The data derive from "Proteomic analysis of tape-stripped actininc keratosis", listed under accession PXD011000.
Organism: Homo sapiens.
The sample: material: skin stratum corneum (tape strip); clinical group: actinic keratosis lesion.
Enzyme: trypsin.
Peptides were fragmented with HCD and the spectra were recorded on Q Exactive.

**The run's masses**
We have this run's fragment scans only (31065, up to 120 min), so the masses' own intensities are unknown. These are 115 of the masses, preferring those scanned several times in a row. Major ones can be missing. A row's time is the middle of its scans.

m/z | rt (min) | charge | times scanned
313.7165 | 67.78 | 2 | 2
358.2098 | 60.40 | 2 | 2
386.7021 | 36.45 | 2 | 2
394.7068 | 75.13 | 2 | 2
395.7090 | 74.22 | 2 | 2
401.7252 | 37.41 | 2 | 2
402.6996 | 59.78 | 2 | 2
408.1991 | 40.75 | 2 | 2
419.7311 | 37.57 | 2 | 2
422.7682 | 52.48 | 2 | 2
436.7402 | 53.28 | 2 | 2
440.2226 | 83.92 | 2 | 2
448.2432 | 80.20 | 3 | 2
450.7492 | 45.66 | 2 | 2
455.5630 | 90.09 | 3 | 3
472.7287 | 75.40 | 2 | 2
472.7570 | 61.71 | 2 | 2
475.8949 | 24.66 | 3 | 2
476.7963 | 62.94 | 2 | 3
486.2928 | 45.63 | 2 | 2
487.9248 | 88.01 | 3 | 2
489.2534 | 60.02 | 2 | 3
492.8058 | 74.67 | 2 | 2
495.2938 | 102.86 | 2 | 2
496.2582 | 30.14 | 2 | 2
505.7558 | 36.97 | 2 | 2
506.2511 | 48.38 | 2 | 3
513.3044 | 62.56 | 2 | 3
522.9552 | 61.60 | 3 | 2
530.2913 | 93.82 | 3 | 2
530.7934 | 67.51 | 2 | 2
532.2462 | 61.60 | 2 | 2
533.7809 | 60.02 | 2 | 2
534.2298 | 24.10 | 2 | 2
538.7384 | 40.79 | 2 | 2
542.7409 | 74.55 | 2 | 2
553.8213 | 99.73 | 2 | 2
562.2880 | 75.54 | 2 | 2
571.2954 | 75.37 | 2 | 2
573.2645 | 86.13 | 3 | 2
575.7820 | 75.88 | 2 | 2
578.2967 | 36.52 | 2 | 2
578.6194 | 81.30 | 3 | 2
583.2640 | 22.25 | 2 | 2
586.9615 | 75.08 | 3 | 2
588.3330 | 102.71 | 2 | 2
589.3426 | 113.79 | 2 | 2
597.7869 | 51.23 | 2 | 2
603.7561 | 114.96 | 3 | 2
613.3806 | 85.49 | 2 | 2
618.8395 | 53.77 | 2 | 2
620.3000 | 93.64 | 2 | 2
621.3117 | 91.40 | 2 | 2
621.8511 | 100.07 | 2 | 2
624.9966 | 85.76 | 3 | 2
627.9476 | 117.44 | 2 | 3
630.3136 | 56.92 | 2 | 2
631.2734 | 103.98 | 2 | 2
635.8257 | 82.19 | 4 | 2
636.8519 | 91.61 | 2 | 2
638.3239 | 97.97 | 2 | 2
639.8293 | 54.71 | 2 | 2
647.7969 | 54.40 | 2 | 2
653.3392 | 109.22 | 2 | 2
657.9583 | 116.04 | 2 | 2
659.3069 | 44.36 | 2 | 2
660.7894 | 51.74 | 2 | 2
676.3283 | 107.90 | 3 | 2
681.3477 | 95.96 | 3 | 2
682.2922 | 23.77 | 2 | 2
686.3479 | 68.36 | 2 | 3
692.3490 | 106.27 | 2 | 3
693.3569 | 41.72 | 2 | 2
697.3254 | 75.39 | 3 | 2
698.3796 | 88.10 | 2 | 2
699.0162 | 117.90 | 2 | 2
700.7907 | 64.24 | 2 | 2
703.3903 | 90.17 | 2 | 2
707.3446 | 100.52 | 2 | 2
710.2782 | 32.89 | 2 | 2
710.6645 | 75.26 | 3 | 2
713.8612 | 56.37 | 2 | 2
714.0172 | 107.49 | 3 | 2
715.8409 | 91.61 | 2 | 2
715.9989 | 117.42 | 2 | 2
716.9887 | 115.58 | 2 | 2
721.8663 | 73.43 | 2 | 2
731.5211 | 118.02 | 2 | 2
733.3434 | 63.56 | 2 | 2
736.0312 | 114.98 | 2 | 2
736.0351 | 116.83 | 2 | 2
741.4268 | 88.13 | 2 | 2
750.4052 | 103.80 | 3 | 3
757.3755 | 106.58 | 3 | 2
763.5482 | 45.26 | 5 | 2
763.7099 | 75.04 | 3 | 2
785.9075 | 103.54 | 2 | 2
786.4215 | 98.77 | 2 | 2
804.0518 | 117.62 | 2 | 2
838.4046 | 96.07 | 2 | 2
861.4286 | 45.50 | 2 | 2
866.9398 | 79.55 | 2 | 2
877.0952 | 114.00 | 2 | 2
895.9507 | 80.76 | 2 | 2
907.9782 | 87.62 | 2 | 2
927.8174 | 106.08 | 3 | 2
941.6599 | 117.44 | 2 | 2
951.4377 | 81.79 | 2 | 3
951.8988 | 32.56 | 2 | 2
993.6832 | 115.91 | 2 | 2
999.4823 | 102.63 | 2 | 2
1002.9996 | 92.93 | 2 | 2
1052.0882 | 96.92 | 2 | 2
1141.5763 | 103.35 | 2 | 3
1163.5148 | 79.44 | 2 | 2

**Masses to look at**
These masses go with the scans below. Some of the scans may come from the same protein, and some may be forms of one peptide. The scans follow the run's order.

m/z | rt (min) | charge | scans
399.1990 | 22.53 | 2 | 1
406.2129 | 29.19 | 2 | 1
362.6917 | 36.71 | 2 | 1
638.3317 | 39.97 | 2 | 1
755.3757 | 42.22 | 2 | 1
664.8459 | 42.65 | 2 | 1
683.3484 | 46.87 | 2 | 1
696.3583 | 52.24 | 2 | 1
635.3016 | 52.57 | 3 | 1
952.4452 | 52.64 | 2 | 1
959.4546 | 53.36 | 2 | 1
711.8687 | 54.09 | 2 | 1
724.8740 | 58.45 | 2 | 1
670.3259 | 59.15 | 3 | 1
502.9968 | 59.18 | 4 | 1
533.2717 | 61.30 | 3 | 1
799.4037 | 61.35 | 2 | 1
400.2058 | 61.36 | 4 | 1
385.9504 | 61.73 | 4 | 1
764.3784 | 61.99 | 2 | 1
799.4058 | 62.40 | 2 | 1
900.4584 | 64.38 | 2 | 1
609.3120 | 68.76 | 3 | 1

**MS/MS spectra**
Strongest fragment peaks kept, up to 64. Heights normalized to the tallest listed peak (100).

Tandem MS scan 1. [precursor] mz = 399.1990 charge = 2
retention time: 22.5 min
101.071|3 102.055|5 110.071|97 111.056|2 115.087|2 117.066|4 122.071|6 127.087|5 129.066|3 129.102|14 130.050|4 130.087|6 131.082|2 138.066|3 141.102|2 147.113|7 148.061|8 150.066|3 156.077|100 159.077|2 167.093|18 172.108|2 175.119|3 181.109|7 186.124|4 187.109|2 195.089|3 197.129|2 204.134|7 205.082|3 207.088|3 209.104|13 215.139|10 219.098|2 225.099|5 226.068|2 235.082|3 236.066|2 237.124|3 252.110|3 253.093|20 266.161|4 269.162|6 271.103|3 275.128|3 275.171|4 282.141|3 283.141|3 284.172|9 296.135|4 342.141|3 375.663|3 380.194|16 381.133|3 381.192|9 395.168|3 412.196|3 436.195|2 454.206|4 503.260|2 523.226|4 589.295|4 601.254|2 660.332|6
Labelled peaks:
  147.11 y(1)
  204.13 y(2)
  275.17 y(3)
  589.30 y(6)
  660.33 y(7)
  209.10 b(2)
  395.17 b(4)
  523.23 b(5)
  129.10 y(1)-H2O
  130.09 y(1)-NH3
  186.12 y(2)-H2O
  187.11 y(2)-NH3
  181.11 a(2)
  101.07 imm. Q
  110.07 imm. H
Match: HAADQAGK - 90%

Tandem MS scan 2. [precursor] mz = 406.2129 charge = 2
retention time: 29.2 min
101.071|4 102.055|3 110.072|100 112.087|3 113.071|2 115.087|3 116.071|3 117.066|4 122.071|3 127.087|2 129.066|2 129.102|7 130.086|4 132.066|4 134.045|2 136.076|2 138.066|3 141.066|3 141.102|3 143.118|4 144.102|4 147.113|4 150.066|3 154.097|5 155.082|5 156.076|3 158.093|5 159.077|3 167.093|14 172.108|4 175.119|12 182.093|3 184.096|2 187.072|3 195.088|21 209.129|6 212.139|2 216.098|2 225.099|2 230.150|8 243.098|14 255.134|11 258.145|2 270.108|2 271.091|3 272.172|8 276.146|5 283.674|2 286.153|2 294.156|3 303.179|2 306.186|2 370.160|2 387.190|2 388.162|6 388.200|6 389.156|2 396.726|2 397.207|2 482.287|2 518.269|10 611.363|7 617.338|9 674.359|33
Labelled peaks:
  175.12 y(1)
  303.18 y(3)
  518.27 y(5)
  617.34 y(6)
  674.36 y(7)
  195.09 b(2)
  294.16 b(3)
  158.09 y(1)-NH3
  286.15 y(3)-NH3
  276.15 b(3)-H2O
  182.09 b(4)-H2O++
  167.09 a(2)
  397.21 precursor-H2O++
  129.07 internal AG
  216.10 internal SQ
  101.07 imm. Q
  110.07 imm. H
  112.09 imm. R-NH3
Match: HGVSQAGR - 95%

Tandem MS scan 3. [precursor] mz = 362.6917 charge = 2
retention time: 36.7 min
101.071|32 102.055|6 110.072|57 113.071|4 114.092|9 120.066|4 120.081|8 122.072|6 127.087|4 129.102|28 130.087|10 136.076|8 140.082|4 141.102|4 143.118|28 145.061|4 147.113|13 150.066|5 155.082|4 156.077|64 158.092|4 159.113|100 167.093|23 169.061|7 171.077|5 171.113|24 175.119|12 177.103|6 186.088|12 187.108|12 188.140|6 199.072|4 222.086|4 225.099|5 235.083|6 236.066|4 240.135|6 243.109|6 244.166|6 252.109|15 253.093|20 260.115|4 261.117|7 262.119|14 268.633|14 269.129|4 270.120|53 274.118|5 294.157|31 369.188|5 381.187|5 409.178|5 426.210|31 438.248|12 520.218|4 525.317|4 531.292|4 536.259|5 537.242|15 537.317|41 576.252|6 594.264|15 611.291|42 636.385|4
Labelled peaks:
  156.08 y(1)
  270.12 y(2)
  369.19 y(3)
  426.21 y(4)
  611.29 y(6)
  171.11 b(2)
  252.11 y(2)-H2O
  253.09 y(2)-NH3
  537.24 y(5)-NH3
  594.26 y(6)-NH3
  143.12 a(2)
  243.11 internal GQG
  101.07 imm. Q
  110.07 imm. H
Match: LGQGVNH - 99%

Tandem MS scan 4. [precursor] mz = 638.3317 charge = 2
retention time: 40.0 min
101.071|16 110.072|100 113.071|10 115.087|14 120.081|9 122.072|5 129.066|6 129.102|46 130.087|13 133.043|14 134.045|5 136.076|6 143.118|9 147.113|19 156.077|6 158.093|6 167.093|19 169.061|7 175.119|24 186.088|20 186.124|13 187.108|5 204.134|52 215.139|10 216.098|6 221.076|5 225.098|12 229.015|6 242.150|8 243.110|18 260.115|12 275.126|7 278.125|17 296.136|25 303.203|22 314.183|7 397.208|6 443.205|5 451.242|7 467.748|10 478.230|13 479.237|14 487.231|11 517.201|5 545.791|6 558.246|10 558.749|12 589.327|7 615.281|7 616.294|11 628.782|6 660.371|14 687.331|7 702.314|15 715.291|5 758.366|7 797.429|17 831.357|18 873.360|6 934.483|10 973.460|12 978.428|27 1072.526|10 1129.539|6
Labelled peaks:
  147.11 y(1)
  204.13 y(2)
  303.20 y(3)
  589.33 y(6)
  660.37 y(7)
  797.43 y(8)
  934.48 y(9)
  467.75 y(9)++
  545.79 y(11)++
  186.09 b(2)
  243.11 b(3)
  479.24 b(5)
  616.29 b(6)
  687.33 b(7)
  758.37 b(8)
  973.46 b(10)
  487.23 b(10)++
  1072.53 b(11)
  1129.54 b(12)
  129.10 y(1)-H2O
  130.09 y(1)-NH3
  186.12 y(2)-H2O
  187.11 y(2)-NH3
  169.06 b(2)-NH3
  225.10 b(3)-H2O
  478.23 b(10)-H2O++
  158.09 a(2)
  451.24 a(5)
  216.10 internal SQ
  275.13 internal HH
  101.07 imm. Q
  110.07 imm. H
Match: GQGVHHAASQVGK - 99%

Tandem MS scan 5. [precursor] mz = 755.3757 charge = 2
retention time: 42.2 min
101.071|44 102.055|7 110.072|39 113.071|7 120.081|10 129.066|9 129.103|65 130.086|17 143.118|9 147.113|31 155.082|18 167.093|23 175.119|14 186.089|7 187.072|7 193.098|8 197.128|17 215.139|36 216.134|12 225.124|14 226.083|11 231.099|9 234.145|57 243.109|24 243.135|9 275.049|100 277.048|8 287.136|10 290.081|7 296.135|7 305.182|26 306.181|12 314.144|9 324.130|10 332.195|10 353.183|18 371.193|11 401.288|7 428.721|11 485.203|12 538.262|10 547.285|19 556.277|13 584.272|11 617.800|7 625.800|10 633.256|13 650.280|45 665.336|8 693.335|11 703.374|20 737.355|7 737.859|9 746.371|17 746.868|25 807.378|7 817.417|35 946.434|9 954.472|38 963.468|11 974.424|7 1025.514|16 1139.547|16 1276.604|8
Labelled peaks:
  147.11 y(1)
  234.15 y(2)
  305.18 y(3)
  547.29 y(5)
  703.37 y(7)
  817.42 y(8)
  954.47 y(9)
  1025.51 y(10)
  1139.55 y(11)
  243.14 b(2)
  371.19 b(3)
  556.28 b(5)
  693.34 b(6)
  807.38 b(7)
  963.47 b(9)
  1276.60 b(12)
  129.10 y(1)-H2O
  130.09 y(1)-NH3
  216.13 y(2)-H2O
  625.80 y(12)-NH3++
  225.12 b(2)-H2O
  353.18 b(3)-H2O
  538.26 b(5)-H2O
  946.43 b(9)-NH3
  102.06 a(1)
  215.14 a(2)
  665.34 a(6)
  746.37 precursor-H2O++
  746.87 precursor-NH3++
  186.09 internal NA
  243.11 internal QN
  287.14 internal QAS
  314.14 internal QNA
  101.07 imm. Q
  110.07 imm. H
Match: ELQNAHNGVNQASK - 99%

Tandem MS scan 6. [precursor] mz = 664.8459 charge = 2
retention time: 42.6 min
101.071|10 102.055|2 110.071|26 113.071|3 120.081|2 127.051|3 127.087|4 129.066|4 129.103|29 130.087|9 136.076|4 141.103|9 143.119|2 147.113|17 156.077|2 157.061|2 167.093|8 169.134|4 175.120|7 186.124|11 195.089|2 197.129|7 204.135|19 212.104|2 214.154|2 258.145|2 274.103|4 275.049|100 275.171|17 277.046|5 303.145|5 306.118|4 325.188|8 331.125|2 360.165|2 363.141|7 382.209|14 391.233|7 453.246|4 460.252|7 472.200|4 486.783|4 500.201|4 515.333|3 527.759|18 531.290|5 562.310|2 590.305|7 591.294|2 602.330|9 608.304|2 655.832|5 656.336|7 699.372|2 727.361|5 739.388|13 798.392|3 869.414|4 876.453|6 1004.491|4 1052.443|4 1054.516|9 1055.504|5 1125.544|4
Labelled peaks:
  147.11 y(1)
  204.14 y(2)
  275.17 y(3)
  460.25 y(5)
  531.29 y(6)
  602.33 y(7)
  739.39 y(8)
  876.45 y(9)
  1004.49 y(11)
  197.13 b(2)
  325.19 b(3)
  382.21 b(4)
  453.25 b(5)
  590.31 b(6)
  727.36 b(7)
  798.39 b(8)
  1054.52 b(11)
  527.76 b(11)++
  1125.54 b(12)
  129.10 y(1)-H2O
  130.09 y(1)-NH3
  186.12 y(2)-H2O
  258.15 y(3)-NH3
  169.13 a(2)
  562.31 a(6)
  699.37 a(7)
  655.83 precursor-H2O++
  656.34 precursor-NH3++
  129.07 internal GA
  101.07 imm. Q
  110.07 imm. H
Match: [+26.0157]-LGQGAHHAAGQAGK - 85%

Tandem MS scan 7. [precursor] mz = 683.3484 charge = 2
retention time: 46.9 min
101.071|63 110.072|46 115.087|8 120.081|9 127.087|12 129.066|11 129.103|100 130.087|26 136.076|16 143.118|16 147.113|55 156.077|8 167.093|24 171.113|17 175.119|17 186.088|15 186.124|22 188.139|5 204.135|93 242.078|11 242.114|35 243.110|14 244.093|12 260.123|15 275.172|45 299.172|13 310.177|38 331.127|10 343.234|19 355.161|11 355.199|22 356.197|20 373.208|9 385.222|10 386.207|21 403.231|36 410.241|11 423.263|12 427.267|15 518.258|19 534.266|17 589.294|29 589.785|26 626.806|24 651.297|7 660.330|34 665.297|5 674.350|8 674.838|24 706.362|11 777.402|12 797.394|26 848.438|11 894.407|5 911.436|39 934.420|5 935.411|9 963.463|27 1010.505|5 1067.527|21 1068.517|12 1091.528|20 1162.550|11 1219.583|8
Relative to scan 1, the neutral mass is about 568.30 Da heavier. Recurring here: that scan's y(1), y(2), y(3), y(6) and y(7). Shifted by that mass: that scan's b(2) to 777.40 (b(8) here), b(4) to 963.46 (b(10) here), b(5) to 1091.53 (b(11) here).
Labelled peaks:
  147.11 y(1)
  204.14 y(2)
  275.17 y(3)
  403.23 y(4)
  518.26 y(5)
  589.29 y(6)
  660.33 y(7)
  797.39 y(8)
  911.44 y(9)
  1010.51 y(10)
  1067.53 y(11)
  534.27 y(11)++
  626.81 y(13)++
  171.11 b(2)
  299.17 b(3)
  356.20 b(4)
  706.36 b(7)
  777.40 b(8)
  848.44 b(9)
  963.46 b(10)
  1091.53 b(11)
  1219.58 b(13)
  129.10 y(1)-H2O
  130.09 y(1)-NH3
  186.12 y(2)-H2O
  385.22 y(4)-H2O
  386.21 y(4)-NH3
  894.41 y(9)-NH3
  589.79 y(12)-NH3++
  143.12 a(2)
  674.84 precursor-NH3++
  129.07 internal AG
  186.09 internal GQ
  243.11 internal GQG
  244.09 internal DQ
  101.07 imm. Q
  110.07 imm. H
Match: LGQGVNHAADQAGK - 99%

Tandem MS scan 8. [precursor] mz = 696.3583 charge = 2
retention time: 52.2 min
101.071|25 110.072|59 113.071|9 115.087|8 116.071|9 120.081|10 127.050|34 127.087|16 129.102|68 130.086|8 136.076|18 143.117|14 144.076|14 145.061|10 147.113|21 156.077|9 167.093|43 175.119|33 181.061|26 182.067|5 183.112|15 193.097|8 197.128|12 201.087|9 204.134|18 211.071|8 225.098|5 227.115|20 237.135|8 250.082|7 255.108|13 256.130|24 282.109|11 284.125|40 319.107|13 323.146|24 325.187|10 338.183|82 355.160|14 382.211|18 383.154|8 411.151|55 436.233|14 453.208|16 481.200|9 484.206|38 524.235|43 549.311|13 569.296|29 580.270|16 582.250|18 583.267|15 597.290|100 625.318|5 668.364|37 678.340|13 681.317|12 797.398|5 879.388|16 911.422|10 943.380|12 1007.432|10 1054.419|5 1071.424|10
Labelled peaks:
  147.11 y(1)
  204.13 y(2)
  797.40 y(8)
  911.42 y(9)
  197.13 b(2)
  325.19 b(3)
  382.21 b(4)
  129.10 y(1)-H2O
  130.09 y(1)-NH3
  101.07 imm. Q
  110.07 imm. H
Match: [+26.0157]-LGQGVNHAADQAGK - 35%

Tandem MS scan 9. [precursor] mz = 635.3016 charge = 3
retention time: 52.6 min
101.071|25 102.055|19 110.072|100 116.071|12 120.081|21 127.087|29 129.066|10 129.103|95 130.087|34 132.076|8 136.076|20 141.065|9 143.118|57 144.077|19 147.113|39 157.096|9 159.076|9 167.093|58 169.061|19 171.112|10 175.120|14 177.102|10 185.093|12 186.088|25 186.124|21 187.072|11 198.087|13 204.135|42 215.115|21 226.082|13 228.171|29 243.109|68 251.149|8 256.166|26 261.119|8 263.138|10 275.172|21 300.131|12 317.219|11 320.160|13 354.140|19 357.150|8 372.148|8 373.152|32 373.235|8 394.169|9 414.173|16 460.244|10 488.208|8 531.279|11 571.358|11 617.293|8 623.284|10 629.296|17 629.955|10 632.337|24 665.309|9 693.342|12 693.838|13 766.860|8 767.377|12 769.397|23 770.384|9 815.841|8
Labelled peaks:
  147.11 y(1)
  204.14 y(2)
  275.17 y(3)
  632.34 y(7)
  769.40 y(8)
  129.10 y(1)-H2O
  130.09 y(1)-NH3
  186.12 y(2)-H2O
  226.08 b(2)-H2O
  629.30 precursor-H2O+++
  101.07 imm. Q
  102.06 imm. E
  110.07 imm. H
  120.08 imm. F
Match: [+43.0058]-EAGQFGHDIHHTAGQAGK - 35%

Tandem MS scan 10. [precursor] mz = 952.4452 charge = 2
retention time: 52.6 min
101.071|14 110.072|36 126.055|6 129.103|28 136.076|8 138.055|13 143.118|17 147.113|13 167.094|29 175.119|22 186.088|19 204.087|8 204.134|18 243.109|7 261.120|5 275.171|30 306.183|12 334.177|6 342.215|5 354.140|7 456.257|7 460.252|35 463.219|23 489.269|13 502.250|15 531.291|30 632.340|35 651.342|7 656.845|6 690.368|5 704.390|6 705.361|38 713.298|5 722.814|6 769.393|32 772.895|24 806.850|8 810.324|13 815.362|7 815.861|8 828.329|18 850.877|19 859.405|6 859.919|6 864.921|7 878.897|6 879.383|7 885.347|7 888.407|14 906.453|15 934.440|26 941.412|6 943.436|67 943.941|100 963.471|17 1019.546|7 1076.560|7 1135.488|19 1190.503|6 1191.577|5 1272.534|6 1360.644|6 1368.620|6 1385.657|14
Labelled peaks:
  147.11 y(1)
  204.13 y(2)
  275.17 y(3)
  460.25 y(5)
  531.29 y(6)
  632.34 y(7)
  769.39 y(8)
  906.45 y(9)
  1019.55 y(10)
  885.35 b(8)
  1135.49 b(10)
  1272.53 b(11)
  722.81 b(13)++
  815.36 b(15)++
  850.88 b(16)++
  879.38 b(17)++
  129.10 y(1)-H2O
  806.85 b(15)-NH3++
  943.44 precursor-H2O++
  943.94 precursor-NH3++
  186.09 internal GQ
  101.07 imm. Q
  110.07 imm. H
  815.86 b(15)++ isotope
Match: [+43.0058]-EAGQFGHDIHHTAGQAGK - 75%

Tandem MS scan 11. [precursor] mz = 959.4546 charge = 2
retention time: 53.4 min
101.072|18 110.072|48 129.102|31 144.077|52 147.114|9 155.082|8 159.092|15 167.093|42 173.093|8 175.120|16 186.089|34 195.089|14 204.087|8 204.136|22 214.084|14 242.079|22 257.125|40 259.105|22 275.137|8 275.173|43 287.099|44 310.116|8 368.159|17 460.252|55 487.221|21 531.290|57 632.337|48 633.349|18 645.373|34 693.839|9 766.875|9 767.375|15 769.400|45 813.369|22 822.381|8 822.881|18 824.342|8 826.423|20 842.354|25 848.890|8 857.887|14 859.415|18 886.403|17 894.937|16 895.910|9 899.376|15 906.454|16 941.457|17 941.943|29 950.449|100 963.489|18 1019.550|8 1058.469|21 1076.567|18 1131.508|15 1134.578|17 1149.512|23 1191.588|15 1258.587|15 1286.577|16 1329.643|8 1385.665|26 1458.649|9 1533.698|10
Labelled peaks:
  147.11 y(1)
  204.14 y(2)
  275.17 y(3)
  460.25 y(5)
  531.29 y(6)
  632.34 y(7)
  769.40 y(8)
  963.49 y(9)
  1076.57 y(10)
  1191.59 y(11)
  1385.67 y(13)
  766.88 y(14)++
  859.42 y(16)++
  894.94 y(17)++
  842.35 b(8)
  1149.51 b(10)
  1286.58 b(11)
  1458.65 b(13)
  822.38 b(15)++
  857.89 b(16)++
  886.40 b(17)++
  129.10 y(1)-H2O
  368.16 b(4)-H2O
  824.34 b(8)-H2O
  1131.51 b(10)-H2O
  813.37 b(15)-H2O++
  848.89 b(16)-H2O++
  173.09 a(2)
  950.45 precursor-H2O++
  167.09 internal GH-CO
  186.09 internal GQ
  195.09 internal GH
  257.13 internal AGQ
  310.12 internal GHD
  101.07 imm. Q
  110.07 imm. H
  767.38 y(14)++ isotope
Match: EAGQFGHDIH[+57.0215]HTAGQAGK - 65%; else EAGQFGH[+57.0215]DIHHTAGQAGK - 5%

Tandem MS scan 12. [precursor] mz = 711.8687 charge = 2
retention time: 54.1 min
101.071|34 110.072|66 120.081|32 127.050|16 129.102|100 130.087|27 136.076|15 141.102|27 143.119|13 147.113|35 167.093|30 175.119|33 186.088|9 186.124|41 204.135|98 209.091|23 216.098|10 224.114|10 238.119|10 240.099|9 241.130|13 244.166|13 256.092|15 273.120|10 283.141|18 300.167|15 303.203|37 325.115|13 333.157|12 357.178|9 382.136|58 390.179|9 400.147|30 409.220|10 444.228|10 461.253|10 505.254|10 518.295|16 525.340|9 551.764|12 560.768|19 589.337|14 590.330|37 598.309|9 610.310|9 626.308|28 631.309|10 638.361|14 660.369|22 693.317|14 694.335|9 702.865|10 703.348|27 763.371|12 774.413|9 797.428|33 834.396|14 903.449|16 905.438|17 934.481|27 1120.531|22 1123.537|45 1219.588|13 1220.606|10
Relative to scan 4, the neutral mass is about 147.07 Da heavier. The peaks in common include scan 4's y(1), y(2), y(3), y(6), y(7), y(8) and y(9). Moved by the same mass: scan 4's b(2) to 333.16 (b(3) here), b(3) to 390.18 (b(4) here), b(5) to 626.31 (b(6) here), b(6) to 763.37 (b(7) here), b(7) to 834.40 (b(8) here).
Labelled peaks:
  147.11 y(1)
  204.14 y(2)
  303.20 y(3)
  518.30 y(5)
  589.34 y(6)
  660.37 y(7)
  797.43 y(8)
  934.48 y(9)
  333.16 b(3)
  390.18 b(4)
  626.31 b(6)
  763.37 b(7)
  834.40 b(8)
  905.44 b(9)
  1120.53 b(11)
  560.77 b(11)++
  1219.59 b(12)
  610.31 b(12)++
  129.10 y(1)-H2O
  130.09 y(1)-NH3
  186.12 y(2)-H2O
  551.76 b(11)-H2O++
  598.31 a(6)
  702.87 precursor-H2O++
  703.35 precursor-NH3++
  186.09 internal GQ
  216.10 internal SQ
  101.07 imm. Q
  110.07 imm. H
  120.08 imm. F
Match: FGQGVHHAASQVGK - 99%

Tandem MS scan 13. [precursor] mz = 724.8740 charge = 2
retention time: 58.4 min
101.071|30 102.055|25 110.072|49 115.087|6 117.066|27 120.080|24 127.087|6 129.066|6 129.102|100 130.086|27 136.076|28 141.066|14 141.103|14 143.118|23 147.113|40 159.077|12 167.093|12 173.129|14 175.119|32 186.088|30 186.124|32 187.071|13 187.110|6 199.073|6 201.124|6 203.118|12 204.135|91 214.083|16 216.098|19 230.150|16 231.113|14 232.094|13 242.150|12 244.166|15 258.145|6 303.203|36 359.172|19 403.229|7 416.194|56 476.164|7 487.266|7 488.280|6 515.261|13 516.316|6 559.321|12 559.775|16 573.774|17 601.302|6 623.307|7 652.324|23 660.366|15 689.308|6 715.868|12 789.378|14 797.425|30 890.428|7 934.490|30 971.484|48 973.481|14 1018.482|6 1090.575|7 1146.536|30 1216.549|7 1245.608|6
Labelled peaks:
  147.11 y(1)
  204.14 y(2)
  303.20 y(3)
  488.28 y(5)
  559.32 y(6)
  660.37 y(7)
  797.43 y(8)
  934.49 y(9)
  1090.58 y(11)
  231.11 b(2)
  359.17 b(3)
  416.19 b(4)
  515.26 b(5)
  652.32 b(6)
  789.38 b(7)
  890.43 b(8)
  1018.48 b(10)
  1146.54 b(11)
  573.77 b(11)++
  1245.61 b(12)
  623.31 b(12)++
  129.10 y(1)-H2O
  130.09 y(1)-NH3
  186.12 y(2)-H2O
  187.11 y(2)-NH3
  601.30 y(12)-NH3++
  203.12 a(2)
  487.27 a(5)
  715.87 precursor-H2O++
  129.07 internal AG
  186.09 internal GQ
  101.07 imm. Q
  110.07 imm. H
  120.08 imm. F
Match: [+26.0157]-FGQGVHHTAGQVGK - 90%

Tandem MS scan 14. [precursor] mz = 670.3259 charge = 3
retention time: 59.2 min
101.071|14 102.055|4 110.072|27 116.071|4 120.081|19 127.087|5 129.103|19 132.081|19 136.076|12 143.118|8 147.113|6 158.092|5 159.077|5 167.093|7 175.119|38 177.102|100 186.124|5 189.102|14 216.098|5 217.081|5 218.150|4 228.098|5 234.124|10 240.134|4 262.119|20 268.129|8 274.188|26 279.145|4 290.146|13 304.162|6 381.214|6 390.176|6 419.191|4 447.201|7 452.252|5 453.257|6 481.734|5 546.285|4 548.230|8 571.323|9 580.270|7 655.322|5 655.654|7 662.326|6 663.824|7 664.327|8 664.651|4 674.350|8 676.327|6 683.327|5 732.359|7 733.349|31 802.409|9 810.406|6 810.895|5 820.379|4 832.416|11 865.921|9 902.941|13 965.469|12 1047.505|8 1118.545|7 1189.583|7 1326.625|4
Labelled peaks:
  175.12 y(1)
  290.15 y(2)
  419.19 y(3)
  548.23 y(4)
  676.33 y(5)
  733.35 y(6)
  832.42 y(7)
  1047.51 y(9)
  1118.55 y(10)
  1189.58 y(11)
  663.82 y(12)++
  732.36 y(13)++
  810.41 y(15)++
  902.94 y(17)++
  262.12 b(2)
  390.18 b(3)
  447.20 b(4)
  683.33 b(6)
  820.38 b(7)
  481.73 b(9)++
  158.09 y(1)-NH3
  865.92 y(16)-NH3++
  580.27 b(11)-H2O++
  177.10 a(1)
  234.12 a(2)
  664.33 precursor-H2O+++
  664.65 precursor-NH3+++
  159.08 internal AS
  186.12 internal GK
  216.10 internal SQ
  101.07 imm. Q
  102.06 imm. E
  110.07 imm. H
  120.08 imm. F
Match: [+57.0215]-FGQGVHHAASQVGKEEDR - 90%

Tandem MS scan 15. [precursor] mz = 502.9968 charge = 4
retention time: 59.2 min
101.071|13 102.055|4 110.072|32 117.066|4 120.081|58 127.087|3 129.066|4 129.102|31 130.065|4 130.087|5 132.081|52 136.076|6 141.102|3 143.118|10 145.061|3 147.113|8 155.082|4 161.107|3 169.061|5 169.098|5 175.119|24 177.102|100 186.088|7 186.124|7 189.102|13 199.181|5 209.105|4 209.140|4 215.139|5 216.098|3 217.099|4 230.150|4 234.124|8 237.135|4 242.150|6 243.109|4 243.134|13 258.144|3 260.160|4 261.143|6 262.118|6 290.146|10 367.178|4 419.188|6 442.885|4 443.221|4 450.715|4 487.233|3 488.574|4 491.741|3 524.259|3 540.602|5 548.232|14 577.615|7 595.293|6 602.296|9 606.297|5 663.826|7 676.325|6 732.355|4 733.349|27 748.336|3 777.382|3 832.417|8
Same neutral mass as scan 14, in a different charge state and at about the same time. Recurring here: that scan's y(2), y(3), y(4), y(5), y(6), y(7), y(12)++ and y(13)++.
Labelled peaks:
  175.12 y(1)
  290.15 y(2)
  419.19 y(3)
  548.23 y(4)
  676.33 y(5)
  733.35 y(6)
  367.18 y(6)++
  832.42 y(7)
  524.26 y(9)++
  595.29 y(11)++
  663.83 y(12)++
  442.89 y(12)+++
  732.36 y(13)++
  488.57 y(13)+++
  540.60 y(15)+++
  602.30 y(17)+++
  262.12 b(2)
  177.10 a(1)
  234.12 a(2)
  186.09 internal GQ
  186.12 internal GK
  209.11 internal HA
  209.14 internal VH-CO
  216.10 internal SQ
  230.15 internal KE-CO
  237.14 internal VH
  243.11 internal GQG
  258.14 internal KE
  101.07 imm. Q
  102.06 imm. E
  110.07 imm. H
  120.08 imm. F
  443.22 y(12)+++ isotope
Match: [+57.0215]-FGQGVHHAASQVGKEEDR - 80%

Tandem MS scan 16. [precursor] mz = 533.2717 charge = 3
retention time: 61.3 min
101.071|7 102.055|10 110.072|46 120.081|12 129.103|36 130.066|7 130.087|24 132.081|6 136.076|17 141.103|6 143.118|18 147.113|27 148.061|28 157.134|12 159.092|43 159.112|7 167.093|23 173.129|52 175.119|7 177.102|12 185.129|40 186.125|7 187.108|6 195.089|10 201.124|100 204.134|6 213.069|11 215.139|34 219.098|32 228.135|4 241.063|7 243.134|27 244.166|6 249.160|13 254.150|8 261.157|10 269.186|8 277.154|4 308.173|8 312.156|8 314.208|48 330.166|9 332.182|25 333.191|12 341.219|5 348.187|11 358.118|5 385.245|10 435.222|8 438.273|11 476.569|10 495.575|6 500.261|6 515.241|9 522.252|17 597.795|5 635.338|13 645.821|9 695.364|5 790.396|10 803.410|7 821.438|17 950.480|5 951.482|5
Labelled peaks:
  147.11 y(1)
  333.19 y(2)
  803.41 y(7)
  645.82 y(11)++
  476.57 y(12)+++
  495.58 y(13)+++
  308.17 b(3)
  951.48 b(9)
  597.80 b(11)++
  129.10 y(1)-H2O
  130.09 y(1)-NH3
  143.12 a(2)
  102.06 imm. E
  110.07 imm. H
  159.09 imm. W
Match: LGHGVH[+57.0215]HGVNEAWK - 20%; else LGHGVHH[+57.0215]GVNEAWK - 20%

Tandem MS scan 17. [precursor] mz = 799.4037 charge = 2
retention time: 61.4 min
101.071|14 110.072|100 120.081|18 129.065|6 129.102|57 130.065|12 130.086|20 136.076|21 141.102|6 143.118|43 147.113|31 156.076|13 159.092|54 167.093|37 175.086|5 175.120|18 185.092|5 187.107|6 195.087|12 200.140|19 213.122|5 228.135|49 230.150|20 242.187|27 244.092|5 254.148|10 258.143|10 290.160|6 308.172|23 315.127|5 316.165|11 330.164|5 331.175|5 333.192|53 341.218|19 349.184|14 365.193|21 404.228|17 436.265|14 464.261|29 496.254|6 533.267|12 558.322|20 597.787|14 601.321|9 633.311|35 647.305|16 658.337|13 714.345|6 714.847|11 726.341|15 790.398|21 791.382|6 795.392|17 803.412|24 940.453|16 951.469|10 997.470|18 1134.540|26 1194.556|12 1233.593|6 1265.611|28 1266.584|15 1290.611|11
Labelled peaks:
  147.11 y(1)
  333.19 y(2)
  404.23 y(3)
  533.27 y(4)
  647.31 y(5)
  803.41 y(7)
  940.45 y(8)
  1134.54 y(9)
  1233.59 y(10)
  1290.61 y(11)
  714.35 y(12)++
  308.17 b(3)
  365.19 b(4)
  464.26 b(5)
  658.34 b(6)
  795.39 b(7)
  951.47 b(9)
  1194.56 b(11)
  597.79 b(11)++
  1265.61 b(12)
  633.31 b(12)++
  726.34 b(13)++
  129.10 y(1)-H2O
  130.09 y(1)-NH3
  316.17 y(2)-NH3
  290.16 b(3)-H2O
  143.12 a(2)
  436.27 a(5)
  790.40 precursor-H2O++
  167.09 internal GH-CO
  195.09 internal GH
  244.09 internal NE
  315.13 internal NEA
  110.07 imm. H
  159.09 imm. W
Match: LGHGVH[+57.0215]HGVNEAWK - 60%; else LGHGVHH[+57.0215]GVNEAWK - 15%

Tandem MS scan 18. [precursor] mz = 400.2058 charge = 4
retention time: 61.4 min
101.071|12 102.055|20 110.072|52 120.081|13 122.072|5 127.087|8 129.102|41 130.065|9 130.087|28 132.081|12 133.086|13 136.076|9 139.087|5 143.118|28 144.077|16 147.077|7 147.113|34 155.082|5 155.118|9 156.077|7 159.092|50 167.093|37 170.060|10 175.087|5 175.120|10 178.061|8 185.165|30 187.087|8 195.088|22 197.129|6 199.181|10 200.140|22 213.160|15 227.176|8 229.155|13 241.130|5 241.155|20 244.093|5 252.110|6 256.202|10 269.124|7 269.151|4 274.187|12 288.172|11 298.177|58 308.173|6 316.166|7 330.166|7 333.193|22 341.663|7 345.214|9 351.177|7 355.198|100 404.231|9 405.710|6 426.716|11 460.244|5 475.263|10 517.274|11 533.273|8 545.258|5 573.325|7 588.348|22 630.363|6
Labelled peaks:
  147.11 y(1)
  333.19 y(2)
  404.23 y(3)
  533.27 y(4)
  308.17 b(3)
  426.72 b(8)++
  129.10 y(1)-H2O
  130.09 y(1)-NH3
  316.17 y(2)-NH3
  143.12 a(2)
  252.11 internal GHG
  351.18 internal GVH[+57.0215]
  102.06 imm. E
  110.07 imm. H
  159.09 imm. W
Match: LGHGVH[+57.0215]HGVNEAWK - 15%; else LGHGVHH[+57.0215]GVNEAWK - 15%; else [+57.0215]-LGHGVHHGVNEAWK - 5%

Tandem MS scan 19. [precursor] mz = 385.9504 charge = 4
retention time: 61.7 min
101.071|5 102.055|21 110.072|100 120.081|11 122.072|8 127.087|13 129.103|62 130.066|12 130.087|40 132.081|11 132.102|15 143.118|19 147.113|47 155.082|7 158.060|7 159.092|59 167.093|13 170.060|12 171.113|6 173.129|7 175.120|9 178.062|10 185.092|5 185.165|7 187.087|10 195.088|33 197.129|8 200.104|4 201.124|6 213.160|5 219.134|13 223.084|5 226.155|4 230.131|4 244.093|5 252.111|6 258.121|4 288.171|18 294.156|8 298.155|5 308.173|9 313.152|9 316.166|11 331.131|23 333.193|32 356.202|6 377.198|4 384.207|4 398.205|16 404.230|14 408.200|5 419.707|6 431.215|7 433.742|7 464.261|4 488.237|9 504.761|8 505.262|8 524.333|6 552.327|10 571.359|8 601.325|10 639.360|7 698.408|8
Labelled peaks:
  147.11 y(1)
  333.19 y(2)
  404.23 y(3)
  171.11 b(2)
  308.17 b(3)
  464.26 b(5)
  601.33 b(6)
  398.21 b(8)++
  504.76 b(10)++
  129.10 y(1)-H2O
  130.09 y(1)-NH3
  316.17 y(2)-NH3
  143.12 a(2)
  167.09 internal GH-CO
  195.09 internal GH
  244.09 internal NE
  252.11 internal GHG
  294.16 internal HGV
  408.20 internal HGVN
  431.22 internal HGVH
  102.06 imm. E
  110.07 imm. H
  159.09 imm. W
  505.26 b(10)++ isotope
Match: LGHGVHHGVNEAWK - 99%

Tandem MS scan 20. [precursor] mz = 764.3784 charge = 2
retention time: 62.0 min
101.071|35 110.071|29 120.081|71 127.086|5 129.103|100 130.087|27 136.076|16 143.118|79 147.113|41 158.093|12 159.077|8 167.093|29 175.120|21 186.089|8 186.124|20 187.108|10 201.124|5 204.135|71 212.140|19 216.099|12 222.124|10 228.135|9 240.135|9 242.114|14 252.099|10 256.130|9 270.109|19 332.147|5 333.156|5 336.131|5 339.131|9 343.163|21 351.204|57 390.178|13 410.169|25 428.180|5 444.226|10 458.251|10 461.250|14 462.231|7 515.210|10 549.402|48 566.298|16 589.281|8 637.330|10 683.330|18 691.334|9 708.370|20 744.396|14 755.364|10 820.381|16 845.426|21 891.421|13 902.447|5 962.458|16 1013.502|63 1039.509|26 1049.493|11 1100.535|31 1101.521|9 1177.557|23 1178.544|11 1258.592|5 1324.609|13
Labelled peaks:
  147.11 y(1)
  204.14 y(2)
  351.20 y(3)
  566.30 y(5)
  637.33 y(6)
  708.37 y(7)
  845.43 y(8)
  1039.51 y(9)
  333.16 b(3)
  390.18 b(4)
  683.33 b(6)
  820.38 b(7)
  891.42 b(8)
  962.46 b(9)
  1049.49 b(10)
  1177.56 b(11)
  589.28 b(11)++
  1324.61 b(12)
  691.33 b(13)++
  129.10 y(1)-H2O
  130.09 y(1)-NH3
  186.12 y(2)-H2O
  187.11 y(2)-NH3
  461.25 y(4)-H2O
  462.23 y(4)-NH3
  755.36 precursor-H2O++
  158.09 internal GQ-CO
  159.08 internal AS
  186.09 internal GQ
  216.10 internal SQ
  332.15 internal H[+57.0215]H
  101.07 imm. Q
  110.07 imm. H
  120.08 imm. F
Match: FGQGVH[+57.0215]HAASQFGK - 70%

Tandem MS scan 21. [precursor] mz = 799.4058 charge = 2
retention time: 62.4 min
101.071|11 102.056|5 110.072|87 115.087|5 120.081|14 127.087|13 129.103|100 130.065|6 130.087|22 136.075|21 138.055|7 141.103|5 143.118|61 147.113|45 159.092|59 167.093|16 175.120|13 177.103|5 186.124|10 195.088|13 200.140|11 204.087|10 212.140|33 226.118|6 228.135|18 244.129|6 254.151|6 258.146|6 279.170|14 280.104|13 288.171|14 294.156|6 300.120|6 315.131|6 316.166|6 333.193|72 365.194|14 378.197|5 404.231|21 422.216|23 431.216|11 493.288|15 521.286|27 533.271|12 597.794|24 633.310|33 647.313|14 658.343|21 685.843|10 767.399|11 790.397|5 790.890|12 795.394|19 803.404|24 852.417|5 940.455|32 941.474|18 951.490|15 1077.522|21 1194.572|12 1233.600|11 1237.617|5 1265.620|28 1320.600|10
Against scan 19, the neutral mass is about 57.02 Da heavier. The peaks in common include scan 19's y(1), y(2) and y(3). Moved by the same mass: that scan's b(2) to 228.14, b(3) to 365.19, b(5) to 521.29, b(6) to 658.34.
Labelled peaks:
  147.11 y(1)
  333.19 y(2)
  404.23 y(3)
  533.27 y(4)
  647.31 y(5)
  803.40 y(7)
  940.46 y(8)
  1077.52 y(9)
  1233.60 y(11)
  685.84 y(12)++
  228.14 b(2)
  365.19 b(3)
  422.22 b(4)
  521.29 b(5)
  658.34 b(6)
  795.39 b(7)
  852.42 b(8)
  951.49 b(9)
  1194.57 b(11)
  597.79 b(11)++
  1265.62 b(12)
  633.31 b(12)++
  129.10 y(1)-H2O
  130.09 y(1)-NH3
  316.17 y(2)-NH3
  143.12 a(1)
  200.14 a(2)
  493.29 a(5)
  1237.62 a(12)
  790.40 precursor-H2O++
  790.89 precursor-NH3++
  167.09 internal GH-CO
  195.09 internal GH
  294.16 internal HGV
  315.13 internal NEA
  431.22 internal HGVH
  102.06 imm. E
  110.07 imm. H
  159.09 imm. W
Match: [+57.0215]-LGHGVHHGVNEAWK - 75%

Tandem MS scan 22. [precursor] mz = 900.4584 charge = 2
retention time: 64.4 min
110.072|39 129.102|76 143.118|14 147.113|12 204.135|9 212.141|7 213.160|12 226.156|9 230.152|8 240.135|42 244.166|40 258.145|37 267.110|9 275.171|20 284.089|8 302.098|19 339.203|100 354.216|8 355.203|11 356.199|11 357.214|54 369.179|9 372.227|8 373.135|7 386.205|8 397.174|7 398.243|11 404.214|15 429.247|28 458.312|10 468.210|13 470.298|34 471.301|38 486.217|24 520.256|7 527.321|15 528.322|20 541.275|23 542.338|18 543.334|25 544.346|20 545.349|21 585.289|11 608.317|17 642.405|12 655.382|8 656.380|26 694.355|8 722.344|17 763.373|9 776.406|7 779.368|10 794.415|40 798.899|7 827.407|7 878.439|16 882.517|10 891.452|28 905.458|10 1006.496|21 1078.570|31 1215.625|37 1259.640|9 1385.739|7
Labelled peaks:
  147.11 y(1)
  204.14 y(2)
  275.17 y(3)
  404.21 y(4)
  541.28 y(5)
  794.42 y(8)
  1078.57 y(11)
  1215.63 y(12)
  608.32 y(12)++
  1385.74 y(14)
  302.10 b(3)
  486.22 b(5)
  585.29 b(6)
  722.34 b(7)
  779.37 b(8)
  878.44 b(9)
  1006.50 b(10)
  1259.64 b(13)
  763.37 b(15)++
  798.90 b(16)++
  827.41 b(17)++
  129.10 y(1)-H2O
  258.15 y(3)-NH3
  386.21 y(4)-H2O
  776.41 y(8)-H2O
  905.46 y(9)-NH3
  284.09 b(3)-H2O
  397.17 b(4)-H2O
  468.21 b(5)-H2O
  694.36 a(7)
  891.45 precursor-H2O++
  267.11 internal HE
  520.26 internal PGVHE
  110.07 imm. H
Match: EGDIAVHGVQPGVHEAGK - 99%

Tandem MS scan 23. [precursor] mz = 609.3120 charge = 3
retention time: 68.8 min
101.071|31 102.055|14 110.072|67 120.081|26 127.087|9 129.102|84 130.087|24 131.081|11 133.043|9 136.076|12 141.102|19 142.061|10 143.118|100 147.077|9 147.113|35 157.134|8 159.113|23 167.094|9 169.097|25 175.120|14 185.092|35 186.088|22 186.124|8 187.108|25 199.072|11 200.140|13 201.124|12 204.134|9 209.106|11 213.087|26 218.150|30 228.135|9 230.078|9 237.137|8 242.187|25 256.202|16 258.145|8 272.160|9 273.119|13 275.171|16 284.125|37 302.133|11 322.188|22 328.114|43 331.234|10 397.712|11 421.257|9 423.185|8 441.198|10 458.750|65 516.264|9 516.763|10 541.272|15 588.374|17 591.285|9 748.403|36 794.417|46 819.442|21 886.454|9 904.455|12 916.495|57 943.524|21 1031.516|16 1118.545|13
Relative to scan 22, this peptide measures about 26.01 Da heavier. The peaks in common include scan 22's y(1), y(2), y(3), y(5) and y(8). Moved by the same mass: that scan's b(3) to 328.11, b(9) to 904.46.
Labelled peaks:
  147.11 y(1)
  204.13 y(2)
  275.17 y(3)
  541.27 y(5)
  794.42 y(8)
  397.71 y(8)++
  213.09 b(2)
  328.11 b(3)
  441.20 b(4)
  904.46 b(9)
  516.76 b(10)++
  129.10 y(1)-H2O
  130.09 y(1)-NH3
  186.12 y(2)-H2O
  187.11 y(2)-NH3
  258.15 y(3)-NH3
  423.19 b(4)-H2O
  185.09 a(2)
  421.26 internal IAVH
  591.29 internal PGVHEA
  101.07 imm. Q
  102.06 imm. E
  110.07 imm. H
Match: [+26.0157]-EGDIAVHGVQPGVHEAGK - 90%

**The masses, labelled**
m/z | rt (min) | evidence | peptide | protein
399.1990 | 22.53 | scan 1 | HAADQAGK | SBSN
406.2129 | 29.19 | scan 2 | HGVSQAGR | SBSN
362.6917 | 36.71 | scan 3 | LGQGVNH | SBSN
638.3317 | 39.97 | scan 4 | GQGVHHAASQVGK | SBSN
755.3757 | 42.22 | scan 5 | ELQNAHNGVNQASK | SBSN
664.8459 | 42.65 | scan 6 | [+26.0157]-LGQGAHHAAGQAGK | SBSN
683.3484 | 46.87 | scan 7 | LGQGVNHAADQAGK | SBSN
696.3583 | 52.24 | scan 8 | [+26.0157]-LGQGVNHAADQAGK (only a guess) | SBSN, if the peptide is right
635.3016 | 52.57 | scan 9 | [+43.0058]-EAGQFGHDIHHTAGQAGK (only a guess) | SBSN, if the peptide is right
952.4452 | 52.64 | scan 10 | [+43.0058]-EAGQFGHDIHHTAGQAGK (uncertain) | SBSN, if the peptide is right
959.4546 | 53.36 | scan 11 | EAGQFGHDIH[+57.0215]HTAGQAGK (uncertain) | SBSN, if the peptide is right
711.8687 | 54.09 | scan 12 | FGQGVHHAASQVGK | SBSN
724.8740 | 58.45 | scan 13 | [+26.0157]-FGQGVHHTAGQVGK | SBSN
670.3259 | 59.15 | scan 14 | [+57.0215]-FGQGVHHAASQVGKEEDR | SBSN
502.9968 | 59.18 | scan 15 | [+57.0215]-FGQGVHHAASQVGKEEDR (uncertain) | SBSN, if the peptide is right
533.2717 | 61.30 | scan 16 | LGHGVH[+57.0215]HGVNEAWK (only a guess) | SBSN, if the peptide is right
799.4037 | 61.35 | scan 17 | LGHGVH[+57.0215]HGVNEAWK (uncertain) | SBSN, if the peptide is right
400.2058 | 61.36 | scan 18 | LGHGVH[+57.0215]HGVNEAWK (only a guess) | SBSN, if the peptide is right
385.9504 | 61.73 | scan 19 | LGHGVHHGVNEAWK | SBSN
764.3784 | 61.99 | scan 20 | FGQGVH[+57.0215]HAASQFGK (uncertain) | SBSN, if the peptide is right
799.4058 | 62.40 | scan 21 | [+57.0215]-LGHGVHHGVNEAWK (uncertain) | SBSN, if the peptide is right
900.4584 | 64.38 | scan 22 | EGDIAVHGVQPGVHEAGK | SBSN
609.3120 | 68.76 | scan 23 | [+26.0157]-EGDIAVHGVQPGVHEAGK | SBSN

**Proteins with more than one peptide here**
- Scans 1, 2, 3, 4, 5, 6, 7, 12, 13, 14, 19, 22 and 23: 12 peptides of Suprabasin (SBSN, Q6UWP8). These scans cover residues 278-291, 368-381, 386-403, 410-417, 436-453, 494-507 and 512-539 of its 590 residues. Scans 8, 9, 10, 11, 15, 16, 17, 18, 20 and 21 may belong here too.